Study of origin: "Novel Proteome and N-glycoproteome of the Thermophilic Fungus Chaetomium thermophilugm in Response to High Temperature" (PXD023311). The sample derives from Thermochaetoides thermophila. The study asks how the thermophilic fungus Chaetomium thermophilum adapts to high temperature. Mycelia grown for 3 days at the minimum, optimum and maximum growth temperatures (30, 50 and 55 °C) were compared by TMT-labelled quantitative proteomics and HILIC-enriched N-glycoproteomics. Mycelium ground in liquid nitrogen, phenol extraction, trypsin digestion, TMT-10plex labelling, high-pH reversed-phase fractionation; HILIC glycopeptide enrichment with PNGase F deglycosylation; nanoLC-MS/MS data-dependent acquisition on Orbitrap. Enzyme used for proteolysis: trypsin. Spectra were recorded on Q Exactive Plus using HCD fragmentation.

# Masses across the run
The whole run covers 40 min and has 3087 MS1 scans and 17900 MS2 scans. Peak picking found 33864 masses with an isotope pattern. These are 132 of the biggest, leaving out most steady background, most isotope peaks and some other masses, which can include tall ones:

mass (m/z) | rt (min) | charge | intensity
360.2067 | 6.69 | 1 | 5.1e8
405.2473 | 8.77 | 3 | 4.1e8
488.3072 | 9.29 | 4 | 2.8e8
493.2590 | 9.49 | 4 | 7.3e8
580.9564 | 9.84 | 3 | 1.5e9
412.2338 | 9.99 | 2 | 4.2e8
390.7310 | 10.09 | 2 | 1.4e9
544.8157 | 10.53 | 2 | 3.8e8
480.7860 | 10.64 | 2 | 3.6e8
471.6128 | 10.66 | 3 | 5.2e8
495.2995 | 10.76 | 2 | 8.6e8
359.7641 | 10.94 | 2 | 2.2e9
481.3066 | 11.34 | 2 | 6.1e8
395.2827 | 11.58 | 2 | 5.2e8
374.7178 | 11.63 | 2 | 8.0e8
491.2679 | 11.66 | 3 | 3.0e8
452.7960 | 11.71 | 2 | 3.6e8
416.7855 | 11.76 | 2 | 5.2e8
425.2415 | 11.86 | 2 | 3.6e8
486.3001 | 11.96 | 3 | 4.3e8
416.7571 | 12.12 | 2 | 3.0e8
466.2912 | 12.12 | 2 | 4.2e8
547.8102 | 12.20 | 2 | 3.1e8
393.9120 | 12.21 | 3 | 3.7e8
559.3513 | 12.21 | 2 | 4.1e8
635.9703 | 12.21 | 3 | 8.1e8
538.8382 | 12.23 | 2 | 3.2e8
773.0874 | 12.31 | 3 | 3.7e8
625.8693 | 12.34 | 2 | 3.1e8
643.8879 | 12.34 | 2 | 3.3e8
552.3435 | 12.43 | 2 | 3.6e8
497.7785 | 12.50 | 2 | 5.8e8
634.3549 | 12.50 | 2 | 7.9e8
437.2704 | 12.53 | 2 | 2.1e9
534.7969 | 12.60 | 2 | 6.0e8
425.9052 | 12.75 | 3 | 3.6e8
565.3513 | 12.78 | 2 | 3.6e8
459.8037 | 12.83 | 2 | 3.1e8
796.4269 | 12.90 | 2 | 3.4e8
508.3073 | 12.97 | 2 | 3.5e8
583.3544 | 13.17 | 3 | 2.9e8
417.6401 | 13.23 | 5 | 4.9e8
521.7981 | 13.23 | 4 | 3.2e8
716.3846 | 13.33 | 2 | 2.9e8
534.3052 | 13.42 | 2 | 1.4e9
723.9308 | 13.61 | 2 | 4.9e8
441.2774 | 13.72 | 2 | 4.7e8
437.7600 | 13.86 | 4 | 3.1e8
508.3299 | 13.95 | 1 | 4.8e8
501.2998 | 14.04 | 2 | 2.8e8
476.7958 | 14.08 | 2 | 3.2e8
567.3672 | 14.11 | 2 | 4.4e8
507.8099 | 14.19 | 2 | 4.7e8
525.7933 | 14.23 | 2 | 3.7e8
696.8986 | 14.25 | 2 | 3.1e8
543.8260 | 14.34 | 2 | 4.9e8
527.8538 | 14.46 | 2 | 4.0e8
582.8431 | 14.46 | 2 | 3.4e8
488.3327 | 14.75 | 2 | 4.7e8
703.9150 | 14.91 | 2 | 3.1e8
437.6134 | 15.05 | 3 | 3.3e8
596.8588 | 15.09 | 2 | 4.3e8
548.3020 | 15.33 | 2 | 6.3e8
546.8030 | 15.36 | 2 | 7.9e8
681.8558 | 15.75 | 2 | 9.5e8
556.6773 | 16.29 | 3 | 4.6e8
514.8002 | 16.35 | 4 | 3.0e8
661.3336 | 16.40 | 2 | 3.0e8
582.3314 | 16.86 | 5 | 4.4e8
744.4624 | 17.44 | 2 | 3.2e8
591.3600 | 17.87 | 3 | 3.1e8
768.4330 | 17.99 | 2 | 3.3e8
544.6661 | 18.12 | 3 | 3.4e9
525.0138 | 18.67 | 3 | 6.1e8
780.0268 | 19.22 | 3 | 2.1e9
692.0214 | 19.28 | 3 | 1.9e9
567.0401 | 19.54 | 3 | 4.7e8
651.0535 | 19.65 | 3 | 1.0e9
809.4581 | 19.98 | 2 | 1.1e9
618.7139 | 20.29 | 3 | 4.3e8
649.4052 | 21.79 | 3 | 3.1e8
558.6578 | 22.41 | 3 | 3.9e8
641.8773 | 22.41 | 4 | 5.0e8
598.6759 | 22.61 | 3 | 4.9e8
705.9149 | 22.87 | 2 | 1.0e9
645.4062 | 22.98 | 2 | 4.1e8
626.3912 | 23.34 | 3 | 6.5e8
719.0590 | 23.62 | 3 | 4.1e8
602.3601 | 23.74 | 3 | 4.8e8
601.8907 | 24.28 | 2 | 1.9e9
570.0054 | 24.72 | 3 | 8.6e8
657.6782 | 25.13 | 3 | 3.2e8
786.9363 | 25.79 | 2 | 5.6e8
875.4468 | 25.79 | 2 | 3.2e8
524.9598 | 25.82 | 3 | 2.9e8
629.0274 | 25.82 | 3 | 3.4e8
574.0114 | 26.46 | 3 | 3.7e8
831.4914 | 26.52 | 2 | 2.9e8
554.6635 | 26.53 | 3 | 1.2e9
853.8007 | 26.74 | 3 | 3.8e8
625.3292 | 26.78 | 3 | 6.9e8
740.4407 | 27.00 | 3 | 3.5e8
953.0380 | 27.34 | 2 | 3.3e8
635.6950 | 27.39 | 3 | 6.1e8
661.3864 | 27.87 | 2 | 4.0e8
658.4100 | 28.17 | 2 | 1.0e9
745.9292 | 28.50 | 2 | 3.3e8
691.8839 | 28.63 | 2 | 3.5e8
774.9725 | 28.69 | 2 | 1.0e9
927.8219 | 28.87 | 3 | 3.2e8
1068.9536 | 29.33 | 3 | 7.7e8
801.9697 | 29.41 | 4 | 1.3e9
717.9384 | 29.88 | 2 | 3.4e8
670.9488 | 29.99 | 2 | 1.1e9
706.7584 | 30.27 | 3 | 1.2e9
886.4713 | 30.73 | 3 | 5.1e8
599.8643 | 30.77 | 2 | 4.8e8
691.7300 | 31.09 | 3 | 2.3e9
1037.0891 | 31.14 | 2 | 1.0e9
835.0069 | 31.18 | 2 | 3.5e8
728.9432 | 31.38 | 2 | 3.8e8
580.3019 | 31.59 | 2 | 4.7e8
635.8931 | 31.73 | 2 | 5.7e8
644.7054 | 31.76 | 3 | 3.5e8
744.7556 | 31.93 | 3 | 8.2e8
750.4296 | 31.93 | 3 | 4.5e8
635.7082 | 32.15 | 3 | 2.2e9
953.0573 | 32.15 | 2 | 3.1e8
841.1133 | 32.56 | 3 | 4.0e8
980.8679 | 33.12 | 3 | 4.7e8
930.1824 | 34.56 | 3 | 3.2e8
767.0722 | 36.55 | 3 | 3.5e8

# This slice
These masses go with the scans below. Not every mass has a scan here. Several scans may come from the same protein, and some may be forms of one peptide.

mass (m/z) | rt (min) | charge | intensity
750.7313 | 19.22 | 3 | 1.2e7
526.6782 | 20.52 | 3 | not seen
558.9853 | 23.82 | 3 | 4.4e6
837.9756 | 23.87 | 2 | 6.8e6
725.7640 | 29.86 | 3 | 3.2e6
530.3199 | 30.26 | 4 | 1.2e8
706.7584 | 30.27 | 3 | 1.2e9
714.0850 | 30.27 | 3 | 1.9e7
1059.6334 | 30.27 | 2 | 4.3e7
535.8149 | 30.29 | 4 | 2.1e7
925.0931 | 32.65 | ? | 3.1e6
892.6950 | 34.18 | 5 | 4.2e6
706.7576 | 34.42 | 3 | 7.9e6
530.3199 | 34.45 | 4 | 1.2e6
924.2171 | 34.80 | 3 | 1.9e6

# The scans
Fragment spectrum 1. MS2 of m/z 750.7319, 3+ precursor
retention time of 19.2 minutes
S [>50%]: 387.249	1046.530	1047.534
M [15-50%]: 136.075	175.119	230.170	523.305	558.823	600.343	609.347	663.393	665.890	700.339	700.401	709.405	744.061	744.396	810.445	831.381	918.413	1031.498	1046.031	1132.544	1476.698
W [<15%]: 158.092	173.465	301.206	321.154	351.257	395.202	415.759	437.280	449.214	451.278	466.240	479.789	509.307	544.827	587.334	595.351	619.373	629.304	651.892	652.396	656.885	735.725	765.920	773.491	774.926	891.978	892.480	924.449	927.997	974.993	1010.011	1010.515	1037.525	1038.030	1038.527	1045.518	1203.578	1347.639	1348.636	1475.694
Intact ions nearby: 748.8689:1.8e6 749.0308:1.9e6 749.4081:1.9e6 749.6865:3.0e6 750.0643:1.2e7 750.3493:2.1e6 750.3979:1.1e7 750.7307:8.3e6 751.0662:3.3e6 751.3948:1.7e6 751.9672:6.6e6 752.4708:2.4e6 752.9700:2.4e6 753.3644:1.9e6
Peak labels: 136.075: imm. Y, 158.092: y1-NH3, 175.119: y1, 230.170: intact tag, 301.206: b1, 321.154: y2-NH3, 387.249: b3^2, 395.202: y3, 415.759: b4^2, 449.214: y4-NH3, 451.278: b5^2, 466.240: y4, 479.789: b6^2, 523.305: b7^2, 558.823: b8^2, 600.343: b9-H2O^2, 609.347: b9^2, 629.304: y5, 656.885: b10-H2O^2, 665.890: b10^2, 700.339: y6, 700.401: b11-H2O^2, 709.405: b11^2, 744.061: precursor-H2O^3, 744.396: precursor-H2O^3+i, 765.920: b12-H2O^2, 773.491: b3, 774.926: b12^2, 810.445: b13^2, 831.381: y7, 891.978: b14^2, 892.480: b14^2+i, 918.413: y8, 1031.498: y9, 1132.544: y10, 1203.578: y11, 1347.639: y13, 1348.636: y13+i, 1475.694: y15, 1476.698: y15+i
Sequence: [+229.1629]-AK[+229.1629]DGAGSATLSMAYAGYR via the M+2 peak
ID confidence: 0.99
Protein: Malate dehydrogenase (CTHT_0070260, G0SHJ7, Chaetomium thermophilum)

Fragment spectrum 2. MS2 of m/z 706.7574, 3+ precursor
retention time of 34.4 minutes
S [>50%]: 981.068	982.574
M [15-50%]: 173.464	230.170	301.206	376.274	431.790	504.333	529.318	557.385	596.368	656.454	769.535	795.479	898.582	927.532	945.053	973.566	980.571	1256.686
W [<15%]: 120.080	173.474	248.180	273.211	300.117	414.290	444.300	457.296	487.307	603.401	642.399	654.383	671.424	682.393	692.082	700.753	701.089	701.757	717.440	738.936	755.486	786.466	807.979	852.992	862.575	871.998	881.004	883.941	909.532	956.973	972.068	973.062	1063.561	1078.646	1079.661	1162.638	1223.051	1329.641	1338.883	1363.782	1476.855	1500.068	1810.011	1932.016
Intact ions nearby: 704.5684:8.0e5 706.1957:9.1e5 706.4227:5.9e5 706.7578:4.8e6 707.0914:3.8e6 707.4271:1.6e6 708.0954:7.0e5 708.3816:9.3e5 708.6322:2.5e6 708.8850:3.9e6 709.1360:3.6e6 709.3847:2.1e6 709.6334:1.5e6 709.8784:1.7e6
Peak labels: 230.170: intact tag, 273.211: a1, 301.206: b1, 376.274: y1, 414.290: b2, 431.790: y3^2, 487.307: y2-H2O, 529.318: b3, 596.368: y6^2, 642.399: b4, 682.393: y8^2, 700.753: precursor-H2O^3, 701.089: precursor-H2O^3+i, 738.936: y9^2, 755.486: b5, 786.466: y10-H2O^2, 795.479: y10^2, 852.992: y11^2, 862.575: y3, 871.998: b12^2, 909.532: y12^2, 927.532: b7, 1078.646: y5, 1256.686: b10, 1363.782: y8, 1476.855: y9
Sequence: [+229.1629]-AIDILGDLTDK[+229.1629]EK[+229.1629]
ID confidence: 0.99
Protein: Malate dehydrogenase (CTHT_0070260, G0SHJ7, Chaetomium thermophilum)

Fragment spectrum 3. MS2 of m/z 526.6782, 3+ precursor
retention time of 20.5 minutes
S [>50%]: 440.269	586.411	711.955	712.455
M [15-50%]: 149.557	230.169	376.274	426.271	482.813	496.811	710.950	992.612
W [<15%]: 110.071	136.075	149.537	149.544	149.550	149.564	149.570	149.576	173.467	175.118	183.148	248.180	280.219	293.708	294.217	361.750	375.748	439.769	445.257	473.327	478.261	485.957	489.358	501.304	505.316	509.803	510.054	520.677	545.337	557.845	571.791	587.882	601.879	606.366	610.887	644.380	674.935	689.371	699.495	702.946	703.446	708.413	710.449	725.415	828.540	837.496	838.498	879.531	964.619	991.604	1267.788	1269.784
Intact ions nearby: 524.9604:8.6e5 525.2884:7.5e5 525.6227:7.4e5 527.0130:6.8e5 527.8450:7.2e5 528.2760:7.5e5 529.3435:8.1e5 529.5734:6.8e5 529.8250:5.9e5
Peak labels: 136.075: imm. Y, 230.169: intact tag, 293.708: y3^2, 294.217: b1^2, 375.748: b2^2, 376.274: y1, 440.269: b3^2, 489.358: y2, 496.811: b4^2, 520.677: precursor-H2O^3, 545.337: b5^2, 586.411: y3, 601.879: b6^2, 699.495: y4, 828.540: y5, 879.531: b3, 964.619: a4, 991.604: y6, 992.612: b4
Sequence: [+229.1629]-K[+229.1629]YELPIK[+229.1629]
ID confidence: 0.99
Protein: Probable dipeptidyl-aminopeptidase B (CTHT_0073090, G0SHR4, Chaetomium thermophilum)

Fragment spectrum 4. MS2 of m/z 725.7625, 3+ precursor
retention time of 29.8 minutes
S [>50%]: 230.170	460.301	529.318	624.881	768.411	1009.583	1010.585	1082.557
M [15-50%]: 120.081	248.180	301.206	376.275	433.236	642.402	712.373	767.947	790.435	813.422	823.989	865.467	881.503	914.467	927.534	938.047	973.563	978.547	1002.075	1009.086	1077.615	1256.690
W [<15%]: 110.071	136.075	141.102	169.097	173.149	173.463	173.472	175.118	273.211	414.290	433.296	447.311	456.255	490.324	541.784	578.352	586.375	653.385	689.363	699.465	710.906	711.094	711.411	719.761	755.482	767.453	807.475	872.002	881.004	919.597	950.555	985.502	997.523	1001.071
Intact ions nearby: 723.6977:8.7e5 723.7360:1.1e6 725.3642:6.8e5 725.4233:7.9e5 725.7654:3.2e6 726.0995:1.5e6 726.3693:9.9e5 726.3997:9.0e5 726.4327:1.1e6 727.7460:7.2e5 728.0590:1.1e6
Relative to scan 2, this peptide measures about 57.02 Da heavier. Shared peaks include scan 2's b1, b2, b3, b4, b5, b7, b10 and y1. Shifted by that mass, divided by the ion's charge: that scan's y3 to 919.597, y3^2 to 460.301, y6^2 to 624.881, y8^2 to 710.906, y9^2 to 767.453.
Peak labels: 230.170: intact tag, 273.211: a1, 301.206: b1, 376.275: y1, 414.290: b2, 460.301: y3^2, 529.318: b3, 624.881: y6^2, 642.402: b4, 710.906: y8^2, 711.411: y8^2+i, 719.761: precursor-H2O^3, 755.482: b5, 767.453: y9^2, 807.475: b11^2, 823.989: y10^2, 881.503: y11^2, 919.597: y3, 927.534: b7, 938.047: y12^2, 1256.690: b10
Sequence: [+229.1629]-AIDILGDLTDK[+229.1629]E[+57.0215]K[+229.1629]
ID confidence: 0.90
Protein: Malate dehydrogenase (CTHT_0070260, G0SHJ7, Chaetomium thermophilum)

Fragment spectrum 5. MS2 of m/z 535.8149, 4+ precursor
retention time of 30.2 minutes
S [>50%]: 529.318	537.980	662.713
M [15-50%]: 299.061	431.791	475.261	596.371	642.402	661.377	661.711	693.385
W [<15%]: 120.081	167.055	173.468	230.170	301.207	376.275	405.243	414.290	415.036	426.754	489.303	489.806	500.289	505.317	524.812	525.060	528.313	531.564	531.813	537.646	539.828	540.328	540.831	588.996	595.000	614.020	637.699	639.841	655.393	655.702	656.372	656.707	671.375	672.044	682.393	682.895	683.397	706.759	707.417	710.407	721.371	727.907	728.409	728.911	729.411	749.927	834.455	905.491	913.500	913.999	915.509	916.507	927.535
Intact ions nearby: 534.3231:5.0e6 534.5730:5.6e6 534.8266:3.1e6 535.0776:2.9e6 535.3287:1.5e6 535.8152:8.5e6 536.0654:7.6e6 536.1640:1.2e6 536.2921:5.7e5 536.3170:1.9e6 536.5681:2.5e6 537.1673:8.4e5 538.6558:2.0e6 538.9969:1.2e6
Compared with scan 2, the neutral mass is about 21.98 Da heavier. Shared peaks include scan 2's b1, b2, b3, b4, y1, y3^2 and y6^2. Moved by the same mass, divided by the ion's charge: that scan's y8^2 to 693.385, y9^2 to 749.927.
Peak labels: 230.170: intact tag, 301.207: b1, 376.275: y1, 414.290: b2, 431.791: y3^2, 489.303: y4^2, 489.806: y4^2+i, 500.289: y9^3, 505.317: y2, 529.318: b3, 531.564: precursor-NH3^4, 531.813: precursor-NH3^4+i, 537.980: y10^3, 539.828: y5^2, 540.328: y5^2+i, 540.831: y5^2+2i, 596.371: y6^2, 614.020: y12^3, 642.402: b4, 693.385: y8^2, 749.927: y9^2
Sequence: [+229.1629]-AIDILGDLTDK[+229.1629]EK[+229.1629] with a sodium ion in place of a proton (+21.982 Da); the site is not settled
ID confidence: 0.90
Protein: Malate dehydrogenase (CTHT_0070260, G0SHJ7, Chaetomium thermophilum)

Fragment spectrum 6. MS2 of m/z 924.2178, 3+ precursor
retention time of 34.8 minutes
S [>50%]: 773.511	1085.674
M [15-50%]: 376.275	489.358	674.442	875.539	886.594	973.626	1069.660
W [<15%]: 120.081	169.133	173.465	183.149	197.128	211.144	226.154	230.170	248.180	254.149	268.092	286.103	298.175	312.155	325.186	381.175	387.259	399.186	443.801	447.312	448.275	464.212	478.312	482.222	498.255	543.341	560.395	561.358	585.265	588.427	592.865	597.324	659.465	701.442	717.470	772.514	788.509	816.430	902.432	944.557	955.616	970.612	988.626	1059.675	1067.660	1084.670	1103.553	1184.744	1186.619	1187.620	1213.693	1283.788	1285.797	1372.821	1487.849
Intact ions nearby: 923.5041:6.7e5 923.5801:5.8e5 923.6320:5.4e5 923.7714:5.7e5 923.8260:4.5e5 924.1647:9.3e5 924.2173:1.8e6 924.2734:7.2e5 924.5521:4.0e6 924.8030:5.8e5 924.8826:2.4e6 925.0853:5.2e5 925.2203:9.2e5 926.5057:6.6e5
Peak labels: 120.081: imm. F, 169.133: internal PV-CO, 183.149: internal PI-CO, 197.128: internal PV, 211.144: internal PI, 230.170: intact tag, 298.175: internal TVP, 312.155: internal PVN[+0.9840], 376.275: y1, 399.186: internal PVN[+0.9840]S, 448.275: b2, 489.358: y2, 498.255: internal PISAE, 543.341: y8^2, 561.358: b3, 588.427: y3, 597.324: internal PISAEV, 674.442: b4, 717.470: y4, 773.511: b5, 788.509: y5, 875.539: y6, 886.594: b6, 955.616: b7-H2O, 970.612: y7-H2O, 973.626: b7, 988.626: y7, 1067.660: y8-H2O, 1069.660: b8-H2O, 1085.674: y8, 1283.788: b10, 1285.797: y10, 1372.821: y11, 1487.849: y12
Sequence: [+229.1629]-AFILVISNPVN[+0.9840]STVPISAEVLK[+229.1629]
ID confidence: 0.80
Competing matches: [+229.1629]-AFILVISNPVNSTVPISAEVLK[+229.1629] via the M+1 peak, probability 0.10
Protein: Malate dehydrogenase (CTHT_0070260, G0SHJ7, Chaetomium thermophilum)

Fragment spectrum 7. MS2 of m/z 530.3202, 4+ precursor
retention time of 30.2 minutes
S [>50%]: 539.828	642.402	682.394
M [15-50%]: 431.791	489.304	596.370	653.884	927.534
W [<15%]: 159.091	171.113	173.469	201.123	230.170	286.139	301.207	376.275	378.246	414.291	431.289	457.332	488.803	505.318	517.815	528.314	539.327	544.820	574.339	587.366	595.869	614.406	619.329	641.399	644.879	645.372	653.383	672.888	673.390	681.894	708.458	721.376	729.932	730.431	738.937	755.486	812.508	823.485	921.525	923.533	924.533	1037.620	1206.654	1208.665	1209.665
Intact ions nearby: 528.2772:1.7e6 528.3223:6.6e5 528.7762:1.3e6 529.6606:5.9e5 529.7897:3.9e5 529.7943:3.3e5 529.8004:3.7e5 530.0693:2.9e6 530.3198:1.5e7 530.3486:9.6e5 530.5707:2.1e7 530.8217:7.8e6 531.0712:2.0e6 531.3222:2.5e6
The same neutral mass as scan 2, in a different charge state, but 4 min earlier. Shared peaks include scan 2's b4, b5, b7, y1, y3^2, y6^2, y8^2 and y9^2.
Peak labels: 171.113: internal LG, 230.170: intact tag, 286.139: internal LGD, 301.207: b1, 376.275: y1, 414.291: b2, 431.791: y3^2, 489.304: y4^2, 505.318: y2, 539.828: y5^2, 574.339: internal TDK[+229.1629], 587.366: y6-H2O^2, 596.370: y6^2, 614.406: a4, 642.402: b4, 644.879: y7-H2O^2, 645.372: y7-NH3^2, 653.884: y7^2, 673.390: y8-H2O^2, 682.394: y8^2, 729.932: y9-H2O^2, 730.431: y9-H2O^2+i, 738.937: y9^2, 755.486: b5, 812.508: b6, 927.534: b7
Sequence: [+229.1629]-AIDILGDLTDK[+229.1629]EK[+229.1629]
ID confidence: 0.99
Protein: Malate dehydrogenase (CTHT_0070260, G0SHJ7, Chaetomium thermophilum)

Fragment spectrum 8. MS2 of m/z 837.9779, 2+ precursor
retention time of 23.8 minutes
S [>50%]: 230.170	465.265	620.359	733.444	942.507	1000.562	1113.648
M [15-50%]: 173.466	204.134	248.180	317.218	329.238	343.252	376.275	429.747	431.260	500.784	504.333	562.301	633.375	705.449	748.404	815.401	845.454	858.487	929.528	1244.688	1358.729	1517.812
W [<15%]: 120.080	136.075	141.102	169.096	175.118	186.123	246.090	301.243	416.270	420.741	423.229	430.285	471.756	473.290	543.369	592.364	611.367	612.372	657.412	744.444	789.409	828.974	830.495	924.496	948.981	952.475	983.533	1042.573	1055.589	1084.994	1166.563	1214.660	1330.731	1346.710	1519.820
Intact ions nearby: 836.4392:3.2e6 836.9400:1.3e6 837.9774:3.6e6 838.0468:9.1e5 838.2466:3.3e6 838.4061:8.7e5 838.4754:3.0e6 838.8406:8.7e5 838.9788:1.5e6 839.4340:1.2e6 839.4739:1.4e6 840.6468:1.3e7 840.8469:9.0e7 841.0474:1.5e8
Peak labels: 120.080: imm. F, 230.170: intact tag, 301.243: a1, 329.238: b1, 376.275: y1, 416.270: b2, 423.229: y6^2, 430.285: y2-NH3, 471.756: y7^2, 473.290: b3, 504.333: y3, 592.364: a4, 620.359: b4, 633.375: y4, 705.449: a5, 733.444: b5, 748.404: y5, 828.974: precursor-H2O^2, 830.495: b6, 845.454: y6, 924.496: y7-H2O, 942.507: y7, 1042.573: b8, 1055.589: y8, 1346.710: y11
Sequence: [+229.1629]-VSGFLPPN[+0.9840]EGAK[+229.1629]
ID confidence: 0.99
Protein: Malate dehydrogenase (CTHT_0070260, G0SHJ7, Chaetomium thermophilum)

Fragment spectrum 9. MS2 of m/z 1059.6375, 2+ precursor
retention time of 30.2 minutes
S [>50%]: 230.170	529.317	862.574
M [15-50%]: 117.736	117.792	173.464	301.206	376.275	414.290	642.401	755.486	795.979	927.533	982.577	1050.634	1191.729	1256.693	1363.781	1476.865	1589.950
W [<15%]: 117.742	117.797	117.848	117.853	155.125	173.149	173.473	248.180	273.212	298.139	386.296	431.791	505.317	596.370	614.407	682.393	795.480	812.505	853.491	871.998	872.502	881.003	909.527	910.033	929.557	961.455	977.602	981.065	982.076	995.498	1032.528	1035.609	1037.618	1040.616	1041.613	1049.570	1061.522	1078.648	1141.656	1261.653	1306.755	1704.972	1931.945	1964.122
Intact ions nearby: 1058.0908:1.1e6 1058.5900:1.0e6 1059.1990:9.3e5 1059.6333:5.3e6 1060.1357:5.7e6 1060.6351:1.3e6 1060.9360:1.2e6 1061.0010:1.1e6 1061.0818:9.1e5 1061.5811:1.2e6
The same neutral mass as scan 7, at another charge and at about the same time. The peaks in common include scan 7's b4, b5, b6, b7, y1, y2, y6^2 and y8^2.
Peak labels: 230.170: intact tag, 273.212: a1, 301.206: b1, 376.275: y1, 386.296: a2, 414.290: b2, 505.317: y2, 529.317: b3, 596.370: y6^2, 614.407: a4, 642.401: b4, 682.393: y8^2, 755.486: b5, 795.480: y10^2, 795.979: y10^2+i, 812.505: b6, 862.574: y3, 871.998: b12^2, 872.502: b12^2+i, 909.527: y12^2, 910.033: y12^2+i, 927.533: b7, 977.602: y4, 1040.616: b8, 1041.613: b8+i, 1050.634: precursor-H2O^2, 1078.648: y5, 1141.656: b9, 1191.729: y6, 1256.693: b10, 1306.755: y7, 1363.781: y8, 1476.865: y9, 1589.950: y10, 1704.972: y11
Sequence: [+229.1629]-AIDILGDLTDK[+229.1629]EK[+229.1629]
ID confidence: 0.99
Protein: Malate dehydrogenase (CTHT_0070260, G0SHJ7, Chaetomium thermophilum)

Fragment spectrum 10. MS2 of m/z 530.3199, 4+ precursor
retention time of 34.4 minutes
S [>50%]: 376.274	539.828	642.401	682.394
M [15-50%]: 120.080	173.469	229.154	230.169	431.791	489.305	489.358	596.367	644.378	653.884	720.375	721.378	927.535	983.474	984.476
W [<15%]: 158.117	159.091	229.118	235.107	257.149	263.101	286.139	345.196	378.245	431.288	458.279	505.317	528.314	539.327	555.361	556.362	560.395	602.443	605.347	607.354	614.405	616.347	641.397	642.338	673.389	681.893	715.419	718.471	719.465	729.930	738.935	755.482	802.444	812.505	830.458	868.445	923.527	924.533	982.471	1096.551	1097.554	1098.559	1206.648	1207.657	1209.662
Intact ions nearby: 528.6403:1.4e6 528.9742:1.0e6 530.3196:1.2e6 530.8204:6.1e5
Same neutral mass as scan 2, in a different charge state and at about the same time. Recurring here: that scan's b4, b5, b7, y1, y3^2, y6^2, y8^2 and y9^2.
Peak labels: 229.118: internal ID, 230.169: intact tag, 286.139: internal LGD, 376.274: y1, 431.791: y3^2, 489.305: y4^2, 505.317: y2, 539.828: y5^2, 596.367: y6^2, 614.405: a4, 642.401: b4, 653.884: y7^2, 673.389: y8-H2O^2, 682.394: y8^2, 729.930: y9-H2O^2, 738.935: y9^2, 755.482: b5, 812.505: b6, 927.535: b7
Sequence: [+229.1629]-AIDILGDLTDK[+229.1629]EK[+229.1629]
ID confidence: 0.99
Protein: Malate dehydrogenase (CTHT_0070260, G0SHJ7, Chaetomium thermophilum)

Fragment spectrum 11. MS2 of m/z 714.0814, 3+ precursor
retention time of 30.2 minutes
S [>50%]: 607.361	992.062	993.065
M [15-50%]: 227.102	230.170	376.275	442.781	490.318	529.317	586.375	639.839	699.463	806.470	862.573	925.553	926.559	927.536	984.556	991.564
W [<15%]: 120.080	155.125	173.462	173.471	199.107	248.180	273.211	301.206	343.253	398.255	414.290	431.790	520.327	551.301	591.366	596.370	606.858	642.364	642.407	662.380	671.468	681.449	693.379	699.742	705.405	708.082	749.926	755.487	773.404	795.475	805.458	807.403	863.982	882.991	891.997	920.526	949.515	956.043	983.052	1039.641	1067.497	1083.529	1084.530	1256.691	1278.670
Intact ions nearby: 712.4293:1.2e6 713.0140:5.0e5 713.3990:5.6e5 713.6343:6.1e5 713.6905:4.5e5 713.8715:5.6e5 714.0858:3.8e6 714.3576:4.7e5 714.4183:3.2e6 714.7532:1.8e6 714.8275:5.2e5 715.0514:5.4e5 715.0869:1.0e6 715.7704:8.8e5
The same neutral mass as scan 5, in a different charge state and at about the same time. The peaks in common include scan 5's b2, b3, b4, y1, y3^2, y6^2, y8^2 and y9^2.
Peak labels: 230.170: intact tag, 273.211: a1, 301.206: b1, 376.275: y1, 414.290: b2, 431.790: y3^2, 529.317: b3, 596.370: y6^2, 642.407: b4, 693.379: y8^2, 708.082: precursor-H2O^3, 749.926: y9^2, 755.487: b5, 806.470: y10^2, 862.573: y3, 863.982: y11^2, 882.991: b12^2, 920.526: y12^2, 949.515: b7, 1278.670: b10
Sequence: [+229.1629]-AIDILGDLTDK[+229.1629]EK[+229.1629] plus a sodium ion in place of a proton (+21.982 Da), site not determined
ID confidence: 0.90
Protein: Malate dehydrogenase (CTHT_0070260, G0SHJ7, Chaetomium thermophilum)

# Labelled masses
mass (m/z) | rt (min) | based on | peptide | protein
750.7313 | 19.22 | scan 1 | [+229.1629]-AK[+229.1629]DGAGSATLSMAYAGYR via the M+2 peak | Malate dehydrogenase (G0SHJ7)
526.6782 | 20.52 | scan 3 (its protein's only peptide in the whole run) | [+229.1629]-K[+229.1629]YELPIK[+229.1629] | Probable dipeptidyl-aminopeptidase B (G0SHR4) (rests on one peptide)
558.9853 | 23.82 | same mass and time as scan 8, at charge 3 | [+229.1629]-VSGFLPPN[+0.9840]EGAK[+229.1629] | Malate dehydrogenase (G0SHJ7)
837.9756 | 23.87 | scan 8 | [+229.1629]-VSGFLPPN[+0.9840]EGAK[+229.1629] | Malate dehydrogenase (G0SHJ7)
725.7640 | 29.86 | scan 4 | [+229.1629]-AIDILGDLTDK[+229.1629]E[+57.0215]K[+229.1629] | Malate dehydrogenase (G0SHJ7)
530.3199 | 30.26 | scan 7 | [+229.1629]-AIDILGDLTDK[+229.1629]EK[+229.1629] | Malate dehydrogenase (G0SHJ7)
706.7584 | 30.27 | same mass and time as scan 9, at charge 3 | [+229.1629]-AIDILGDLTDK[+229.1629]EK[+229.1629] | Malate dehydrogenase (G0SHJ7)
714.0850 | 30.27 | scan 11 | [+229.1629]-AIDILGDLTDK[+229.1629]EK[+229.1629] with a sodium ion in place of a proton (+21.982 Da) (unlocalised) | Malate dehydrogenase (G0SHJ7)
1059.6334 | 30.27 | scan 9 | [+229.1629]-AIDILGDLTDK[+229.1629]EK[+229.1629] | Malate dehydrogenase (G0SHJ7)
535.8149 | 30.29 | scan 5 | [+229.1629]-AIDILGDLTDK[+229.1629]EK[+229.1629], carrying a sodium ion in place of a proton (+21.982 Da) at an undetermined site | Malate dehydrogenase (G0SHJ7)
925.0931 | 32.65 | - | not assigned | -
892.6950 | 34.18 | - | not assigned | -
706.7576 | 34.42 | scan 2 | [+229.1629]-AIDILGDLTDK[+229.1629]EK[+229.1629] | Malate dehydrogenase (G0SHJ7)
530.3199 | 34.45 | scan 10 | [+229.1629]-AIDILGDLTDK[+229.1629]EK[+229.1629] | Malate dehydrogenase (G0SHJ7)
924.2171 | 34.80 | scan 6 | [+229.1629]-AFILVISNPVN[+0.9840]STVPISAEVLK[+229.1629] (uncertain) | Malate dehydrogenase (G0SHJ7)

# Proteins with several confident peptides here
- Scans 1, 2, 4, 5, 6, 7, 8, 9, 10 and 11: 4 peptides of Malate dehydrogenase (CTHT_0070260, G0SHJ7, Chaetomium thermophilum). These scans cover residues 54-65, 113-134, 219-236 and 291-303 of its 330 residues.